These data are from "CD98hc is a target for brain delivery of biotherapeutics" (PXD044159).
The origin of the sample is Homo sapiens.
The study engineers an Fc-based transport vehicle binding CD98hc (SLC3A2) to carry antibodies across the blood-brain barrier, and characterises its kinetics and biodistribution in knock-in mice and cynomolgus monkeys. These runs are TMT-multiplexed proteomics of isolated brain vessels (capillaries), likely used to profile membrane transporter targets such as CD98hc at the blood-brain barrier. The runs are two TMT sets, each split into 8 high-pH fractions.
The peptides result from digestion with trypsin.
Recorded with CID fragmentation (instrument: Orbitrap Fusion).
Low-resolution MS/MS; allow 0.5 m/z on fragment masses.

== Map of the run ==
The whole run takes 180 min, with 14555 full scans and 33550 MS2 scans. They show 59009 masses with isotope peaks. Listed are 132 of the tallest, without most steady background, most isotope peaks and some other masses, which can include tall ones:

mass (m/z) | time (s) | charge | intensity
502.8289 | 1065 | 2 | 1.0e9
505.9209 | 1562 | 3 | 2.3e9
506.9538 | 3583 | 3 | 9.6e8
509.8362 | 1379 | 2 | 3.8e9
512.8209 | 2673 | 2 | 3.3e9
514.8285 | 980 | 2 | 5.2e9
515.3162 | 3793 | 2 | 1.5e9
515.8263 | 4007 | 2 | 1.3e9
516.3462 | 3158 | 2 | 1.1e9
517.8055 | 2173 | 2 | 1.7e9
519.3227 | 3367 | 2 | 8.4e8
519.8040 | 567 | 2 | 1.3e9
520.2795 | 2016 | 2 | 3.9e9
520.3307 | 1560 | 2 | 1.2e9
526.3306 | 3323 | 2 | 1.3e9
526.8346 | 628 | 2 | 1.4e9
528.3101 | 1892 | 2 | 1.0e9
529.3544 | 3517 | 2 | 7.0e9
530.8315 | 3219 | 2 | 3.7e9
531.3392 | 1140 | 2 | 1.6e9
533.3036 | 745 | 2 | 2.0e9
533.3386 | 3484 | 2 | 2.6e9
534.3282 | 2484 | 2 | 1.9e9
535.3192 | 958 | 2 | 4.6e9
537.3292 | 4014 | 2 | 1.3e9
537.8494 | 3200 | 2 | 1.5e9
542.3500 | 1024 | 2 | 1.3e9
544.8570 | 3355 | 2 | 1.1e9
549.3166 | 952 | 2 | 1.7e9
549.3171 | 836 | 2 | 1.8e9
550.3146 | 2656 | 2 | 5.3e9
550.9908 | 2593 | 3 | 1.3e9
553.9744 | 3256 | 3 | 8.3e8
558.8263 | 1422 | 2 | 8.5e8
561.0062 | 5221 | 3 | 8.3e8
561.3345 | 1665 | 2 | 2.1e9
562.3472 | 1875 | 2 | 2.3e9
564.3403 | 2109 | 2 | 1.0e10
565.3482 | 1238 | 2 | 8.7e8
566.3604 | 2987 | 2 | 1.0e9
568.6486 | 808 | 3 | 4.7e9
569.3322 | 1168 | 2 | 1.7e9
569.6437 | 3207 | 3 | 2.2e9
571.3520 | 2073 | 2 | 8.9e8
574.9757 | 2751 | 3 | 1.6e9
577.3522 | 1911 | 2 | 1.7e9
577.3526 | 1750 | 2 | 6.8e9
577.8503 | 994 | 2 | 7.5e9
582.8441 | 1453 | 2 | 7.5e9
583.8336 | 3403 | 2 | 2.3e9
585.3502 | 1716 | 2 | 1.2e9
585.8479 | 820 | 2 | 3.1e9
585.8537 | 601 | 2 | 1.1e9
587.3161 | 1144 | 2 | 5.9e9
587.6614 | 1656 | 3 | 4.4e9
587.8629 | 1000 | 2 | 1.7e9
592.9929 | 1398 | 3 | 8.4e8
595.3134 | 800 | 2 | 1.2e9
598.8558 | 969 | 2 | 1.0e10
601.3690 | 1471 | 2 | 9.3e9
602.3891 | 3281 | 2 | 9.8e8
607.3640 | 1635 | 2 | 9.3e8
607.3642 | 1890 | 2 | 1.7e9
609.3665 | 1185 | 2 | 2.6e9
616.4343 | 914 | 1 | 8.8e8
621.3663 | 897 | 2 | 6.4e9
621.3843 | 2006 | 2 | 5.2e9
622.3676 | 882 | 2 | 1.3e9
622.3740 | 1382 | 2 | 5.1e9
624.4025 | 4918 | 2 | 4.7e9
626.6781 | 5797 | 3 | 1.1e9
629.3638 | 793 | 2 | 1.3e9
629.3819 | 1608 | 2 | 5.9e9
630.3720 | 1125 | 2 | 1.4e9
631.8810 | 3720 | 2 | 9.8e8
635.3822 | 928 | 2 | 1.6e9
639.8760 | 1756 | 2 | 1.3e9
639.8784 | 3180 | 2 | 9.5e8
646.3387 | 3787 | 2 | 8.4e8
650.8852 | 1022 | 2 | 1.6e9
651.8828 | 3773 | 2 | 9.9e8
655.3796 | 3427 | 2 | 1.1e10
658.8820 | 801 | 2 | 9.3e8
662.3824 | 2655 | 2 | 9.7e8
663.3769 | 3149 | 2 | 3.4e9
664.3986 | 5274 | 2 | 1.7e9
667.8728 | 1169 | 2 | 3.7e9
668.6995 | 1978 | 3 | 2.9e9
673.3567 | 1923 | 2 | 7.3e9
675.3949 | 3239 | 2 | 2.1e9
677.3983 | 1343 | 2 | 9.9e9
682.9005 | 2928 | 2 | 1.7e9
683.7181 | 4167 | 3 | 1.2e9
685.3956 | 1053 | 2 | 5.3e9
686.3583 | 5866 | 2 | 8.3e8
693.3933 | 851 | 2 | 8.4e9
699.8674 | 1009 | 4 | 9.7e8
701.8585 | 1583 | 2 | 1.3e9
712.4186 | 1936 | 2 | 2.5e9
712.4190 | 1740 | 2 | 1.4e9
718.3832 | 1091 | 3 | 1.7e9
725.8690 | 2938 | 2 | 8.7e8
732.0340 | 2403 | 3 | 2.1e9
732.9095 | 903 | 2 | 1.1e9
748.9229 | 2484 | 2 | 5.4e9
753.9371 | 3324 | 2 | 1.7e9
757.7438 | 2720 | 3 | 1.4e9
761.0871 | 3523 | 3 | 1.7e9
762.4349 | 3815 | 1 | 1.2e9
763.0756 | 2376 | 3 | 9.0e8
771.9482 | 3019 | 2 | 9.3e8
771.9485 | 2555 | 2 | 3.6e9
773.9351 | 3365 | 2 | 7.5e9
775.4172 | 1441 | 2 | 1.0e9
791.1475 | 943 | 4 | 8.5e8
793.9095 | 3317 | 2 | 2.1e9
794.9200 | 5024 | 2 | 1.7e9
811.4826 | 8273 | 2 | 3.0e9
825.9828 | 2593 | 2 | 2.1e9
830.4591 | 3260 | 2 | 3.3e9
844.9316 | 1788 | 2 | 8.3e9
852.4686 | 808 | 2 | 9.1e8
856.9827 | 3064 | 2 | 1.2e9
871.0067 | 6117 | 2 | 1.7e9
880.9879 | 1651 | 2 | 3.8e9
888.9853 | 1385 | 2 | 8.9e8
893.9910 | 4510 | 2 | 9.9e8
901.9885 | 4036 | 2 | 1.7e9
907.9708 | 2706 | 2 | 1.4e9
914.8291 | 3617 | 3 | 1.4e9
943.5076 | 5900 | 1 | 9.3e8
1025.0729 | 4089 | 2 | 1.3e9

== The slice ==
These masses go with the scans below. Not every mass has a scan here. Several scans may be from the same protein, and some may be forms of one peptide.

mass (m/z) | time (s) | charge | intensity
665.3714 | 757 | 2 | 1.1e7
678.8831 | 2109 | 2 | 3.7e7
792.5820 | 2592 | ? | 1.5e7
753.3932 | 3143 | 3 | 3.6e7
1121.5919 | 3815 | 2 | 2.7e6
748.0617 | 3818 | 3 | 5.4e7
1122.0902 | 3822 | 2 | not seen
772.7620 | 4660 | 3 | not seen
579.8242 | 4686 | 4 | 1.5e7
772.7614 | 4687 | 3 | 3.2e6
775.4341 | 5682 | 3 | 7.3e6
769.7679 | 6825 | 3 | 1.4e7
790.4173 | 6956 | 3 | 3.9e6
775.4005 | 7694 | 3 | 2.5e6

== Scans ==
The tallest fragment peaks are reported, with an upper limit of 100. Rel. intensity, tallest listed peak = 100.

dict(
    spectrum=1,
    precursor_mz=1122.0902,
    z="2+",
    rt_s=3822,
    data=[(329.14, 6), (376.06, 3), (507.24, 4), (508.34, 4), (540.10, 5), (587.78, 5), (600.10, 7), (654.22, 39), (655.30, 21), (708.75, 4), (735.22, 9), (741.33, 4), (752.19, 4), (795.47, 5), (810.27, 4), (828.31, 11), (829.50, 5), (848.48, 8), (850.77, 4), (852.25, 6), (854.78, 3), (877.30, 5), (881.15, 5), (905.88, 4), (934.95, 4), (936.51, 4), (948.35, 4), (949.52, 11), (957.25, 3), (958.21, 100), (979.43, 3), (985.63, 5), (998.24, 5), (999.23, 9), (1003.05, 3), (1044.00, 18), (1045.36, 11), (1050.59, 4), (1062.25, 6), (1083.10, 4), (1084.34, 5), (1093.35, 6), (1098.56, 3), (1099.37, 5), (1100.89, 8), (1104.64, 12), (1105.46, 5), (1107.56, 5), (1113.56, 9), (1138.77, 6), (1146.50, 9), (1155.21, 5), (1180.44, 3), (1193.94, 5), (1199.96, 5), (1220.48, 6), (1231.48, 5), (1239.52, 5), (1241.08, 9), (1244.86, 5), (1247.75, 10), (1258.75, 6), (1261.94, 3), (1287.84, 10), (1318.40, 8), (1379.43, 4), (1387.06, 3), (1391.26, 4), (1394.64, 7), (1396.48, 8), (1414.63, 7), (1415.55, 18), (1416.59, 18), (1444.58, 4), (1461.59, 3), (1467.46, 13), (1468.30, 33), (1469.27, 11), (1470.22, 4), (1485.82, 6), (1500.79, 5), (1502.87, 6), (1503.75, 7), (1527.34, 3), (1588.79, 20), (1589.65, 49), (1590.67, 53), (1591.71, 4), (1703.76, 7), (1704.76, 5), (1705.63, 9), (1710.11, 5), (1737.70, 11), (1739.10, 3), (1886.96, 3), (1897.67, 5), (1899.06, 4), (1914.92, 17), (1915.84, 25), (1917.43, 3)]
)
Peaks accounted for: 958.21 -> y15^2; 1590.67 -> y12 13C; 1589.65 -> y12; 654.22 -> b4; 655.30 -> b4 13C; 1416.59 -> y10 13C; 1415.55 -> y10; 1914.92 -> y15; 828.31 -> b6; 735.22 -> y4; 1146.50 -> y7; 1318.40 -> y9; 1394.64 -> b11; 329.14 -> b1; 829.50 -> b6 13C; 1897.67 -> y15-NH3; 1239.52 -> b10-H2O; 810.27 -> b6-H2O; 741.33 -> b5; 507.24 -> y2; 376.06 -> y1
Putative peptide: (tmt)-VPLDSSPATC(cam)HNN(deam)IMK(tmt) (0.40); alternatively (tmt)-VPLDSSPATC(cam)HN(deam)NIMK(tmt) (0.10)
From: von Willebrand factor (VWF, P04275), if the peptide is right

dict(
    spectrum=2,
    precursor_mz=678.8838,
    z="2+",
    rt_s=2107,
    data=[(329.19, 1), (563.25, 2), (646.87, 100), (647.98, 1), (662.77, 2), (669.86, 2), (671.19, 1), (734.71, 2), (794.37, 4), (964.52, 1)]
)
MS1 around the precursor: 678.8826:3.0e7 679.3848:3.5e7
Peaks accounted for: 794.37 -> y5; 669.86 -> parent-H2O^2; 563.25 -> b3; 329.19 -> b1
Putative peptide: (tmt)-VSM(ox)PYASK(tmt) (0.90)
From: von Willebrand factor (VWF, P04275)

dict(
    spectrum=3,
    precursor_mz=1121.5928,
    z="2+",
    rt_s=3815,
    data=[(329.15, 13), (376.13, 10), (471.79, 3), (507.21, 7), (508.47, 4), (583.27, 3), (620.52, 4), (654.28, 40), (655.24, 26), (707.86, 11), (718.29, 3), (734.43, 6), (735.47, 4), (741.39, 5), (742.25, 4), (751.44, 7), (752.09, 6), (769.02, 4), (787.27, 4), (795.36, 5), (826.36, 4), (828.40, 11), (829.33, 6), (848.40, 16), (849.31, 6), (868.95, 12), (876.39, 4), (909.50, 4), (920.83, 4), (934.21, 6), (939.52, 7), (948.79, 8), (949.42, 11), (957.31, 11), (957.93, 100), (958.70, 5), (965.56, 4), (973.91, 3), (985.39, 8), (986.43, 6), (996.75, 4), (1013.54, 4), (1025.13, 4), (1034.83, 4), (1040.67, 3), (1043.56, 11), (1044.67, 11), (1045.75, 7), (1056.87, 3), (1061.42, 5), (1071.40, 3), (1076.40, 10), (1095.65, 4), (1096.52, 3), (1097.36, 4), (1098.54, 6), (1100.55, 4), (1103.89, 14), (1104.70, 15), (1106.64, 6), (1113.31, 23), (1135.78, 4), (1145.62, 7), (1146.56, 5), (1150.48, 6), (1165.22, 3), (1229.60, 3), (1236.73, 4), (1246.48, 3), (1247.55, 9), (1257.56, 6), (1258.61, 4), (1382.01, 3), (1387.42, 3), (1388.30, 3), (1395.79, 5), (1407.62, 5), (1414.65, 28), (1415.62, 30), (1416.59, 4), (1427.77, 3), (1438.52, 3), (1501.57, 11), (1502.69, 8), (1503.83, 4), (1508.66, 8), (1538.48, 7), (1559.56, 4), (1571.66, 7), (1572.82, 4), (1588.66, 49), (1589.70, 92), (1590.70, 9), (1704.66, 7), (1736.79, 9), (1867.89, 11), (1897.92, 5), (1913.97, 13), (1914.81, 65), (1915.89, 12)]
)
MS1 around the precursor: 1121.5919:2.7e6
Peaks accounted for: 957.93 -> y15^2; 1588.66 -> y12; 654.28 -> b4; 1415.62 -> y10 13C; 1414.65 -> y10; 1113.31 -> parent-NH3^2; 848.40 -> y5; 329.15 -> b1; 1913.97 -> y15; 828.40 -> b6; 1501.57 -> y11; 707.86 -> y10^2; 376.13 -> y1; 1508.66 -> b12; 985.39 -> y6; 1502.69 -> y11 13C; 1571.66 -> y12-NH3; 751.44 -> y11^2; 507.21 -> y2; 1145.62 -> y7; 734.43 -> y4; 849.31 -> y5 13C; 986.43 -> y6 13C; 1257.56 -> b10; 829.33 -> b6 13C; 1146.56 -> y7 13C; 741.39 -> b5; 1258.61 -> b10 13C; 1572.82 -> y12-NH3 13C; 1246.48 -> y8
Putative peptide: (tmt)-VPLDSSPATC(cam)HNNIMK(tmt) (0.99)
From: von Willebrand factor (VWF, P04275)

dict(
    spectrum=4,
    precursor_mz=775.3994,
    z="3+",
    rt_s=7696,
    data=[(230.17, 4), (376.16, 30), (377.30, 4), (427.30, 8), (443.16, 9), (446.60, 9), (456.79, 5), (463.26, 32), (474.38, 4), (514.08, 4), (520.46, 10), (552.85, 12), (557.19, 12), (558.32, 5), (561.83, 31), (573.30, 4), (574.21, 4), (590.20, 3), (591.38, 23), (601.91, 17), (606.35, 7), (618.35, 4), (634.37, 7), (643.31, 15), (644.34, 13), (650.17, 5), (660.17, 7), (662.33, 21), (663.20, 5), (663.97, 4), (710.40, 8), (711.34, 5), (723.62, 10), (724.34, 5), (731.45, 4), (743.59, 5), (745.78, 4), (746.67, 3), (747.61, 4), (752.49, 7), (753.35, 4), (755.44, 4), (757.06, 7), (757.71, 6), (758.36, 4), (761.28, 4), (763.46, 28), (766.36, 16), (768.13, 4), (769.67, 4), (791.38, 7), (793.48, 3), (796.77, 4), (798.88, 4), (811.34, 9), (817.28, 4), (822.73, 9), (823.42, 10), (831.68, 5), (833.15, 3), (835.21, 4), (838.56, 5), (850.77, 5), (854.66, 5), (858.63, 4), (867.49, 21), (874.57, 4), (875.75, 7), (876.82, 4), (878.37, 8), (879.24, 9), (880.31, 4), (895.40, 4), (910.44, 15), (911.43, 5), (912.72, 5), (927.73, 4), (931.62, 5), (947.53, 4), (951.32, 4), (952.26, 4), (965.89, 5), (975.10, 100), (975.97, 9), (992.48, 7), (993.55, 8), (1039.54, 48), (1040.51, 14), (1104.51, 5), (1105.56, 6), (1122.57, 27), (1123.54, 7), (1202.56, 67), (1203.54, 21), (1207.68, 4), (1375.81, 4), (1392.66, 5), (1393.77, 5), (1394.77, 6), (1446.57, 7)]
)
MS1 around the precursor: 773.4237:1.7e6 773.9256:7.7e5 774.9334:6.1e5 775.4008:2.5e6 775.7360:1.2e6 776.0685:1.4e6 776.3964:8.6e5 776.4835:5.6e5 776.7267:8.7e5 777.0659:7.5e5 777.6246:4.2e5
Peaks accounted for: 975.10 -> b15^2; 1202.56 -> b8; 1039.54 -> b7; 463.26 -> y2; 561.83 -> y8^2; 376.16 -> y1; 1122.57 -> y8; 591.38 -> y3; 867.49 -> b13^2; 662.33 -> y4; 1203.54 -> b8 13C; 601.91 -> b8^2; 910.44 -> b6; 643.31 -> y9^2; 1040.51 -> b7 13C; 552.85 -> y8-H2O^2; 520.46 -> b7^2; 811.34 -> b5; 710.40 -> b4; 878.37 -> y6; 791.38 -> y5; 1123.54 -> y8 13C; 1105.56 -> y8-NH3; 663.20 -> y4 13C; 911.43 -> b6 13C; 1104.51 -> y8-H2O; 573.30 -> y3-H2O; 377.30 -> y1 13C
Putative peptide: (tmt)-SYMVTVEYPFSEAQSK(tmt) (0.99)
From: von Willebrand factor (VWF, P04275)

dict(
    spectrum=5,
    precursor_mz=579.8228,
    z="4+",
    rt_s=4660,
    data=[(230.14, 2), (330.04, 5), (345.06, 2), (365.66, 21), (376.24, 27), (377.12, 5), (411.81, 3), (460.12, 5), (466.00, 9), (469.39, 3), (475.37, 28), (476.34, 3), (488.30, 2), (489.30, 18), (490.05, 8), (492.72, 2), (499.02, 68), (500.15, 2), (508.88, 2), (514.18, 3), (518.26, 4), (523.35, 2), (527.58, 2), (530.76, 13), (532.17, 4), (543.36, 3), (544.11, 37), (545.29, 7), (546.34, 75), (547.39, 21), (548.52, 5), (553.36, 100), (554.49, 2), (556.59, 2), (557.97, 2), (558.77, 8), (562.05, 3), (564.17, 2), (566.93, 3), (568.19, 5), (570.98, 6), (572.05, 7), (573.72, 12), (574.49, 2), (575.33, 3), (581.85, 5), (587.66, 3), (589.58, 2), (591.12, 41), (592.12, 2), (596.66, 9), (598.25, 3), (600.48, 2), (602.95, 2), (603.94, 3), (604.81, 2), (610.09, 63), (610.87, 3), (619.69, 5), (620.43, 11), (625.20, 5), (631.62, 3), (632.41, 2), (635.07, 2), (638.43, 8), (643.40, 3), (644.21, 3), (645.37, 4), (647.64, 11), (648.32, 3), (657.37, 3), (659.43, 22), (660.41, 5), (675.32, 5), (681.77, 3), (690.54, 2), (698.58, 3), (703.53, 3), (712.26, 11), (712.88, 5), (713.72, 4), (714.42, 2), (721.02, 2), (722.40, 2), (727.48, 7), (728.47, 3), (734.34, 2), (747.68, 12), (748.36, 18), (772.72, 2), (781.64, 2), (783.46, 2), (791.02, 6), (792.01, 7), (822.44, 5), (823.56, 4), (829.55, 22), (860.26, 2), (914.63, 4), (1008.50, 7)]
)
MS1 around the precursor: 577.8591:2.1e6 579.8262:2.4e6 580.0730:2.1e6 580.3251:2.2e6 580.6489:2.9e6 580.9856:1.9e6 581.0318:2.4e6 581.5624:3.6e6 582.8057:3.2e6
Peaks accounted for: 553.36 -> b13^3; 546.34 -> y3; 499.02 -> b12^3; 610.09 -> b15^3; 591.12 -> b14^3; 475.37 -> b11^3; 376.24 -> y1; 659.43 -> y4; 829.55 -> b13^2; 547.39 -> y3 13C; 748.36 -> b12^2; 489.30 -> y2; 530.76 -> y12^3; 573.72 -> y13^3; 712.26 -> b11^2; 647.64 -> b16^3; 727.48 -> b5; 377.12 -> y1 13C; 822.44 -> y5; 660.41 -> y4 13C; 645.37 -> y10^2; 823.56 -> y5 13C; 728.47 -> b5 13C
Putative peptide: (tmt)-VAVVEYHDGSHAYIGLK(tmt) (0.99)
From: von Willebrand factor (VWF, P04275)

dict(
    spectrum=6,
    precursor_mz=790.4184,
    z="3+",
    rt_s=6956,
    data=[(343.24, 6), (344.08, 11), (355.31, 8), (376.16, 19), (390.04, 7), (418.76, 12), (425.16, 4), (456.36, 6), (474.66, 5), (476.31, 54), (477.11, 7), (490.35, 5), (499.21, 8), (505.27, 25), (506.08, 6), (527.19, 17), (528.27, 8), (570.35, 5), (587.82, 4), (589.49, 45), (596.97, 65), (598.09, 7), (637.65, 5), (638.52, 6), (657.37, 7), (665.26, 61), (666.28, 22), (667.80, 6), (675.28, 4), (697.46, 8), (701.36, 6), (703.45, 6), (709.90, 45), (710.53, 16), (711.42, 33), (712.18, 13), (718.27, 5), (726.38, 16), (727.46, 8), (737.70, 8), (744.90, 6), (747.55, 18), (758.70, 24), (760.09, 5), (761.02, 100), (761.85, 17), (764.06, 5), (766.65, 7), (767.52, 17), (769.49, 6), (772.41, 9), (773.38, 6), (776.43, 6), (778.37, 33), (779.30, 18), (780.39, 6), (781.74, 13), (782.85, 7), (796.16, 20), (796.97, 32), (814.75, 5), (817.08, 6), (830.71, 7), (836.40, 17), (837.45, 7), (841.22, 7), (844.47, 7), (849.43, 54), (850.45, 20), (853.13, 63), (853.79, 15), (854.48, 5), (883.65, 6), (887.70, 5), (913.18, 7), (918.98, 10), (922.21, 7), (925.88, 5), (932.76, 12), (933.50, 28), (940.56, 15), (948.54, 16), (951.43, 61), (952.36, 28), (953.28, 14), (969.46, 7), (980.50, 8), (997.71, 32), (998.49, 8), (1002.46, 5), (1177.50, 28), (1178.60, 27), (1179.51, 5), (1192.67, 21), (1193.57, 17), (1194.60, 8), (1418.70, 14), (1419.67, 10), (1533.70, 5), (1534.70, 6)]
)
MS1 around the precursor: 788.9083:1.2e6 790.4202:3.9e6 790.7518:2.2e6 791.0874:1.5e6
Peaks accounted for: 761.02 -> b11^2; 596.97 -> y8^2; 853.13 -> b13^2; 665.26 -> y3; 951.43 -> b6; 849.43 -> y5; 476.31 -> b6^2; 709.90 -> y10^2; 589.49 -> b8^2; 711.42 -> b10^2; 778.37 -> y4; 997.71 -> b15^2; 1177.50 -> b8; 952.36 -> b6 13C; 1178.60 -> b8 13C; 505.27 -> y2; 666.28 -> y3 13C; 1192.67 -> y8; 850.45 -> y5 13C; 796.16 -> b12^2; 376.16 -> y1; 779.30 -> y4 13C; 836.40 -> b5; 1193.57 -> y8 13C; 767.52 -> y11^2; 527.19 -> b2; 948.54 -> y6; 1418.70 -> y10; 932.76 -> b14^2; 418.76 -> b5^2; 1419.67 -> y10 13C; 499.21 -> a2; 528.27 -> b2 13C; 837.45 -> b5 13C; 506.08 -> y2 13C; 1534.70 -> y11 13C; 817.08 -> y12^2; 1533.70 -> y11; 425.16 -> y5^2
Putative peptide: (tmt)-C(cam)HPLVDPEPFVALC(cam)EK(tmt) (0.99)
From: von Willebrand factor (VWF, P04275)

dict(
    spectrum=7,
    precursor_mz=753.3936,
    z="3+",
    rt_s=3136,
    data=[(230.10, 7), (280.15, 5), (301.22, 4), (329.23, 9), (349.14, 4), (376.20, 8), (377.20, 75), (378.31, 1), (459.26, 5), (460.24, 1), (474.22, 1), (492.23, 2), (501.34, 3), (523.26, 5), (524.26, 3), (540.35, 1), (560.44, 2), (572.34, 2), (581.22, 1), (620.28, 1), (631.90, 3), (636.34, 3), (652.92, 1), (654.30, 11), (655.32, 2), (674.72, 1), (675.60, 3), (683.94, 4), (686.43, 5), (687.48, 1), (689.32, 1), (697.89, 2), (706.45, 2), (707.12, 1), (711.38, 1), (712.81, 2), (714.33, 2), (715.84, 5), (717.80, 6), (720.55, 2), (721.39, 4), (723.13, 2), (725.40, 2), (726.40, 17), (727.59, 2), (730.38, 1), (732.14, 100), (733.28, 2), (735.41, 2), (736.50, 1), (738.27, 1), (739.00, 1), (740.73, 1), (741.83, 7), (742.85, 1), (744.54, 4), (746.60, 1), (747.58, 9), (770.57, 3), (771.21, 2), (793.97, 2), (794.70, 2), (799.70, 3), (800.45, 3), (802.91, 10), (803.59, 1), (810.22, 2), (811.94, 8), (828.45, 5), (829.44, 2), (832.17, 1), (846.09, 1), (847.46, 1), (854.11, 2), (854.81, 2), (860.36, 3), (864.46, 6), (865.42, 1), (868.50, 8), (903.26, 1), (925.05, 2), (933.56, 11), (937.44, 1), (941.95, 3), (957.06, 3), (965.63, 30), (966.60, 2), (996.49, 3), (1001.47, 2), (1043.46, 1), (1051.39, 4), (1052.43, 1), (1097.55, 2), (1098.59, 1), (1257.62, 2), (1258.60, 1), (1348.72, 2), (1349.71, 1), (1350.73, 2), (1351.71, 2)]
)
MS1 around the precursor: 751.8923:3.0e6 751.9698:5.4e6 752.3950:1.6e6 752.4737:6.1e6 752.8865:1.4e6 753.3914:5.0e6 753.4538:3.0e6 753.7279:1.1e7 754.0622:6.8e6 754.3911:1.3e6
Relative to scan 3, this peptide measures about 15.99 Da heavier. Shared peaks include that scan's b1, b4, b6, b10 and y1. Moved by the same mass, divided by the ion's charge: scan 3's y2 to 523.26, y5 to 864.46, y10^2 to 715.84, y15^2 to 965.63.
Peaks accounted for: 965.63 -> y15^2; 654.30 -> b4; 802.91 -> y12^2 or b13-H2O^2; 747.58 -> parent-H2O^3; 329.23 -> b1; 868.50 -> b14^2; 811.94 -> b13^2; 376.20 -> y1; 864.46 -> y5; 828.45 -> b6; 715.84 -> y10^2; 523.26 -> y2; 301.22 -> a1; 800.45 -> a6; 996.49 -> b8; 860.36 -> y13^2; 501.34 -> y6^2; 941.95 -> b15^2; 631.90 -> y8^2; 697.89 -> b11^2; 1257.62 -> b10; 829.44 -> b6 13C; 655.32 -> b4 13C; 1258.60 -> b10 13C; 865.42 -> y5 13C
Putative peptide: (tmt)-VPLDSSPATC(cam)HNNIM(ox)K(tmt) (0.99)
From: von Willebrand factor (VWF, P04275)

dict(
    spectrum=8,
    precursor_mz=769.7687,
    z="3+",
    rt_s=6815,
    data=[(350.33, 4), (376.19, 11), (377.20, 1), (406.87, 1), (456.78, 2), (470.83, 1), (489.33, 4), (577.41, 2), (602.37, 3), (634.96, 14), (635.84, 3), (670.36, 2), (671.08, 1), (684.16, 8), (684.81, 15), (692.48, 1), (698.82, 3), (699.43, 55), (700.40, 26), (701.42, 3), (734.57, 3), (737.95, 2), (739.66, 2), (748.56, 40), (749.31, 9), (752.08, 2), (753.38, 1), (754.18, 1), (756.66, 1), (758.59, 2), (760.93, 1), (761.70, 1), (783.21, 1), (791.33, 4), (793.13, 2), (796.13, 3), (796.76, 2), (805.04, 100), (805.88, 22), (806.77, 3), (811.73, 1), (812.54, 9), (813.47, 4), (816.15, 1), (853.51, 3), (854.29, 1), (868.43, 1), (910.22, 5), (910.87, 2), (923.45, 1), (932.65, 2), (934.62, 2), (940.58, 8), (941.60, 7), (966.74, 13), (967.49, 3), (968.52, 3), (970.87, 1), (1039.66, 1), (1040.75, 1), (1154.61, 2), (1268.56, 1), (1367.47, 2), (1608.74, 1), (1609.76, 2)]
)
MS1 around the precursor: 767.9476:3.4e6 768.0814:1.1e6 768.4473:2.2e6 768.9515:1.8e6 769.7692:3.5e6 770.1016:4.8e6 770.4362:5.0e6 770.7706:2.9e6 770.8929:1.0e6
Peaks accounted for: 805.04 -> b14^2; 699.43 -> y4; 748.56 -> b13^2; 700.40 -> y4 13C; 684.81 -> b12^2; 634.96 -> b11^2; 966.74 -> b17^2; 376.19 -> y1; 812.54 -> y5; 940.58 -> y6; 910.22 -> b16^2; 350.33 -> y4^2; 489.33 -> y2; 813.47 -> y5 13C; 968.52 -> b8; 602.37 -> y3; 1154.61 -> y8; 670.36 -> y10^2; 1608.74 -> b14; 377.20 -> y1 13C; 1268.56 -> b11
Putative peptide: (tmt)-HGAGVAMDGQDVQLPLLK(tmt) (0.99)
From: von Willebrand factor (VWF, P04275)

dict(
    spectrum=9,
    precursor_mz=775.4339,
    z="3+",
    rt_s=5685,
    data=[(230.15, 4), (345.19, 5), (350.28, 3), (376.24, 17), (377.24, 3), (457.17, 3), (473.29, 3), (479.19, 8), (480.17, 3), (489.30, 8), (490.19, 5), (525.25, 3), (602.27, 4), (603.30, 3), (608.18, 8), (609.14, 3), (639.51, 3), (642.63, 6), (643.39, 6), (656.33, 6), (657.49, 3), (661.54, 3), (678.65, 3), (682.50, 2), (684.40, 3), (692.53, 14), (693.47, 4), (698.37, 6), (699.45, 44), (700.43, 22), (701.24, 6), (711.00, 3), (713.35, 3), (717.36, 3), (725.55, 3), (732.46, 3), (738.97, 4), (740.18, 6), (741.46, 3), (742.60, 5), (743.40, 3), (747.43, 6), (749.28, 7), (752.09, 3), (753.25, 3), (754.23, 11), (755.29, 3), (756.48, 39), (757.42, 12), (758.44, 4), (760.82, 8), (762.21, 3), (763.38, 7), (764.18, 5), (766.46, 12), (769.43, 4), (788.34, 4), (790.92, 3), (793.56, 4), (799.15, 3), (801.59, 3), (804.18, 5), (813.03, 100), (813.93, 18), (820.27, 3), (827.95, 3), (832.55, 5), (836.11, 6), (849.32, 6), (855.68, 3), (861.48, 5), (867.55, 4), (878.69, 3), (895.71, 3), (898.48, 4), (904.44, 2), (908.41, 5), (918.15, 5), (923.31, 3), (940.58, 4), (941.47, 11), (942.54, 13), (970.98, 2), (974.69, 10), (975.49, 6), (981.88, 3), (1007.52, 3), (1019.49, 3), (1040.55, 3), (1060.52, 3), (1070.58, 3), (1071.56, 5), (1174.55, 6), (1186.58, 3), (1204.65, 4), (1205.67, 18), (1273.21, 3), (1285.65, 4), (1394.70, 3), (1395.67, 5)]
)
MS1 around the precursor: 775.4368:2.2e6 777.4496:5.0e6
Peaks accounted for: 813.03 -> b14^2; 699.45 -> y4; 756.48 -> b13^2; 700.43 -> y4 13C; 376.24 -> y1; 692.53 -> b12^2; 941.47 -> y16-H2O^2; 974.69 -> b17^2; 489.30 -> y2; 602.27 -> y3; 940.58 -> y6; 377.24 -> y1 13C
Putative peptide: (tmt)-HGAGVAM(ox)DGQDVQLPLLK(tmt) via the M+1 peak (0.90)
From: von Willebrand factor (VWF, P04275)

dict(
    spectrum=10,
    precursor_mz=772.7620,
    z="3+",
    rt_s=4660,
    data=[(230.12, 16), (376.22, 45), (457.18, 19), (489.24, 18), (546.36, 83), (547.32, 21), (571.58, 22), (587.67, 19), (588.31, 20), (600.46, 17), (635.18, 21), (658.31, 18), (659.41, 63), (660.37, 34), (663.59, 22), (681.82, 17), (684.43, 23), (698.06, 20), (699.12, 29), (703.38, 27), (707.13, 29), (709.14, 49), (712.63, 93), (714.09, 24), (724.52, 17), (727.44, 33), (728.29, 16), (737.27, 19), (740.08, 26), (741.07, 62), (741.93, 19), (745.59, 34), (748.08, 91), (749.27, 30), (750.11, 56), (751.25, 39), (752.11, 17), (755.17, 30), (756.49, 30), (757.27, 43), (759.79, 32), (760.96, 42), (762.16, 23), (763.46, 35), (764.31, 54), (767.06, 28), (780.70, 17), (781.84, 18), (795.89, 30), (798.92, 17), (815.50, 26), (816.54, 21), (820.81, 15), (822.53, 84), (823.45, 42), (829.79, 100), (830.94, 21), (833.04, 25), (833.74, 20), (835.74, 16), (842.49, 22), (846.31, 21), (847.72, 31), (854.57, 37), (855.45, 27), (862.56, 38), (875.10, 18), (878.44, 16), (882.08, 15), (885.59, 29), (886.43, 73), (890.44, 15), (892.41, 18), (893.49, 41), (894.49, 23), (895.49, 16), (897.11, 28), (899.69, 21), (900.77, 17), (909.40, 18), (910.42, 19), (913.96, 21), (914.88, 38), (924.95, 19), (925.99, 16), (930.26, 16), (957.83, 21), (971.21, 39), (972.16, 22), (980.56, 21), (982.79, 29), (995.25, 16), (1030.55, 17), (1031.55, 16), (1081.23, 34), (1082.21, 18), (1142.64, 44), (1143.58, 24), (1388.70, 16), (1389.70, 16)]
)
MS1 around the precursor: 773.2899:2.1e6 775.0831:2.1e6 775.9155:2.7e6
Same neutral mass as scan 5, at another charge and at about the same time. The peaks in common include scan 5's b11^2, b12^2, b13^2, y1, y2, y3, y4 and y5.
Peaks accounted for: 829.79 -> b13^2; 712.63 -> b11^2; 748.08 -> b12^2; 822.53 -> y5; 546.36 -> y3; 886.43 -> b14^2; 659.41 -> y4; 376.22 -> y1; 1142.64 -> b8; 823.45 -> y5 13C; 893.49 -> y6; 971.21 -> b16^2; 914.88 -> b15^2; 660.37 -> y4 13C; 727.44 -> b5; 795.89 -> y12^2; 767.06 -> parent-H2O^3; 703.38 -> b11-H2O^2; 1143.58 -> b8 13C; 714.09 -> y11^2; 894.49 -> y6 13C; 547.32 -> y3 13C; 588.31 -> y9^2; 489.24 -> y2; 909.40 -> y14^2; 1030.55 -> y7; 600.46 -> b9^2; 728.29 -> b5 13C; 890.44 -> b6
Putative peptide: (tmt)-VAVVEYHDGSHAYIGLK(tmt) (0.99)
From: von Willebrand factor (VWF, P04275)

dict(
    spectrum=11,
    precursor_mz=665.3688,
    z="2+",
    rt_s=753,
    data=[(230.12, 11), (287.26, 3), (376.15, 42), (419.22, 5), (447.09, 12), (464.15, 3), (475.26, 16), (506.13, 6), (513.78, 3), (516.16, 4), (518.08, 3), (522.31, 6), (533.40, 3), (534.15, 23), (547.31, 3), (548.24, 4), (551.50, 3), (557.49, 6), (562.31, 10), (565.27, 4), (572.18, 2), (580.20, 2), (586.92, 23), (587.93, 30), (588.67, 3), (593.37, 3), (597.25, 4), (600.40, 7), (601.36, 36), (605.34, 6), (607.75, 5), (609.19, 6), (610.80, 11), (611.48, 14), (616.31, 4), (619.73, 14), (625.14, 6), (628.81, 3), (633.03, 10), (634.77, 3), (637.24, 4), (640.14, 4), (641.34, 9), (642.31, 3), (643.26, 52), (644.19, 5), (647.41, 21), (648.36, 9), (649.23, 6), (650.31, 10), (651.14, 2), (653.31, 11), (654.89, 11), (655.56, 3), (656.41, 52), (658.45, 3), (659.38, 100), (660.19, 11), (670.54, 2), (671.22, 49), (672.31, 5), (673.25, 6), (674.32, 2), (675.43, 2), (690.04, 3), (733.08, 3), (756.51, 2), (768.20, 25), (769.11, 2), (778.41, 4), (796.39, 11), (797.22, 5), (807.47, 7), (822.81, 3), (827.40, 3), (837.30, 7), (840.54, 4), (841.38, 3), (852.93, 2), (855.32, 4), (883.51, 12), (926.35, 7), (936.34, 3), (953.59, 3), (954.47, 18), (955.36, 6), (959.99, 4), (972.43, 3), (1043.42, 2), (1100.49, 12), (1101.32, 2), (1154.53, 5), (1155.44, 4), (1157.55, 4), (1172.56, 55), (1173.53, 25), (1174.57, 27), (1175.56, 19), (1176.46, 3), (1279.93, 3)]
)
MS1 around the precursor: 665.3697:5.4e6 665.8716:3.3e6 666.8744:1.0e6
Peaks accounted for: 659.38 -> y4; 643.26 -> a4; 656.41 -> parent-H2O^2; 671.22 -> b4; 376.15 -> y1; 768.20 -> b5; 534.15 -> b3; 954.47 -> b7; 475.26 -> y2; 447.09 -> b2; 883.51 -> y6; 796.39 -> y5; 653.31 -> b4-H2O; 660.19 -> y4 13C; 562.31 -> y3; 641.34 -> y4-H2O; 926.35 -> a7; 837.30 -> b6-H2O; 506.13 -> a3; 955.36 -> b7 13C; 672.31 -> b4 13C; 797.22 -> y5 13C; 419.22 -> a2; 855.32 -> b6; 778.41 -> y5-H2O; 516.16 -> b3-H2O; 936.34 -> b7-H2O; 1043.42 -> y7; 769.11 -> b5 13C
Putative peptide: (tmt)-GC(cam)SHPSVK(tmt) (0.99)
From: von Willebrand factor (VWF, P04275)

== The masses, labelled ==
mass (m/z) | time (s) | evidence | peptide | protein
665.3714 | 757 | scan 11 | (tmt)-GC(cam)SHPSVK(tmt) | VWF
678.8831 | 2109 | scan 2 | (tmt)-VSM(ox)PYASK(tmt) | VWF
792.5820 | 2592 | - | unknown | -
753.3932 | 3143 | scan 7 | (tmt)-VPLDSSPATC(cam)HNNIM(ox)K(tmt) | VWF
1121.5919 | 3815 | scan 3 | (tmt)-VPLDSSPATC(cam)HNNIMK(tmt) | VWF
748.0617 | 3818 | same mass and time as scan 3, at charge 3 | (tmt)-VPLDSSPATC(cam)HNNIMK(tmt) | VWF
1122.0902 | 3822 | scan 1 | (tmt)-VPLDSSPATC(cam)HNN(deam)IMK(tmt) (only a guess) | VWF, if the peptide is right
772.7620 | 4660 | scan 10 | (tmt)-VAVVEYHDGSHAYIGLK(tmt) | VWF
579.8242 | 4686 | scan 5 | (tmt)-VAVVEYHDGSHAYIGLK(tmt) | VWF
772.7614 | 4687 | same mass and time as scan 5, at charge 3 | (tmt)-VAVVEYHDGSHAYIGLK(tmt) | VWF
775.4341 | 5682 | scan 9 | (tmt)-HGAGVAM(ox)DGQDVQLPLLK(tmt) via the M+1 peak | VWF
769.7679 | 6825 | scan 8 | (tmt)-HGAGVAMDGQDVQLPLLK(tmt) | VWF
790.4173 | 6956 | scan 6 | (tmt)-C(cam)HPLVDPEPFVALC(cam)EK(tmt) | VWF
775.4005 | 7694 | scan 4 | (tmt)-SYMVTVEYPFSEAQSK(tmt) | VWF

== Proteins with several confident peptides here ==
- Scans 2, 3, 4, 5, 6, 7, 8, 9, 10 and 11: 7 peptides of von Willebrand factor (VWF, P04275). These scans cover residues 109-116, 237-252, 460-477, 913-920, 1037-1052, 1316-1332 and 1543-1558 of its 2813 residues. Scan 1 may belong here too.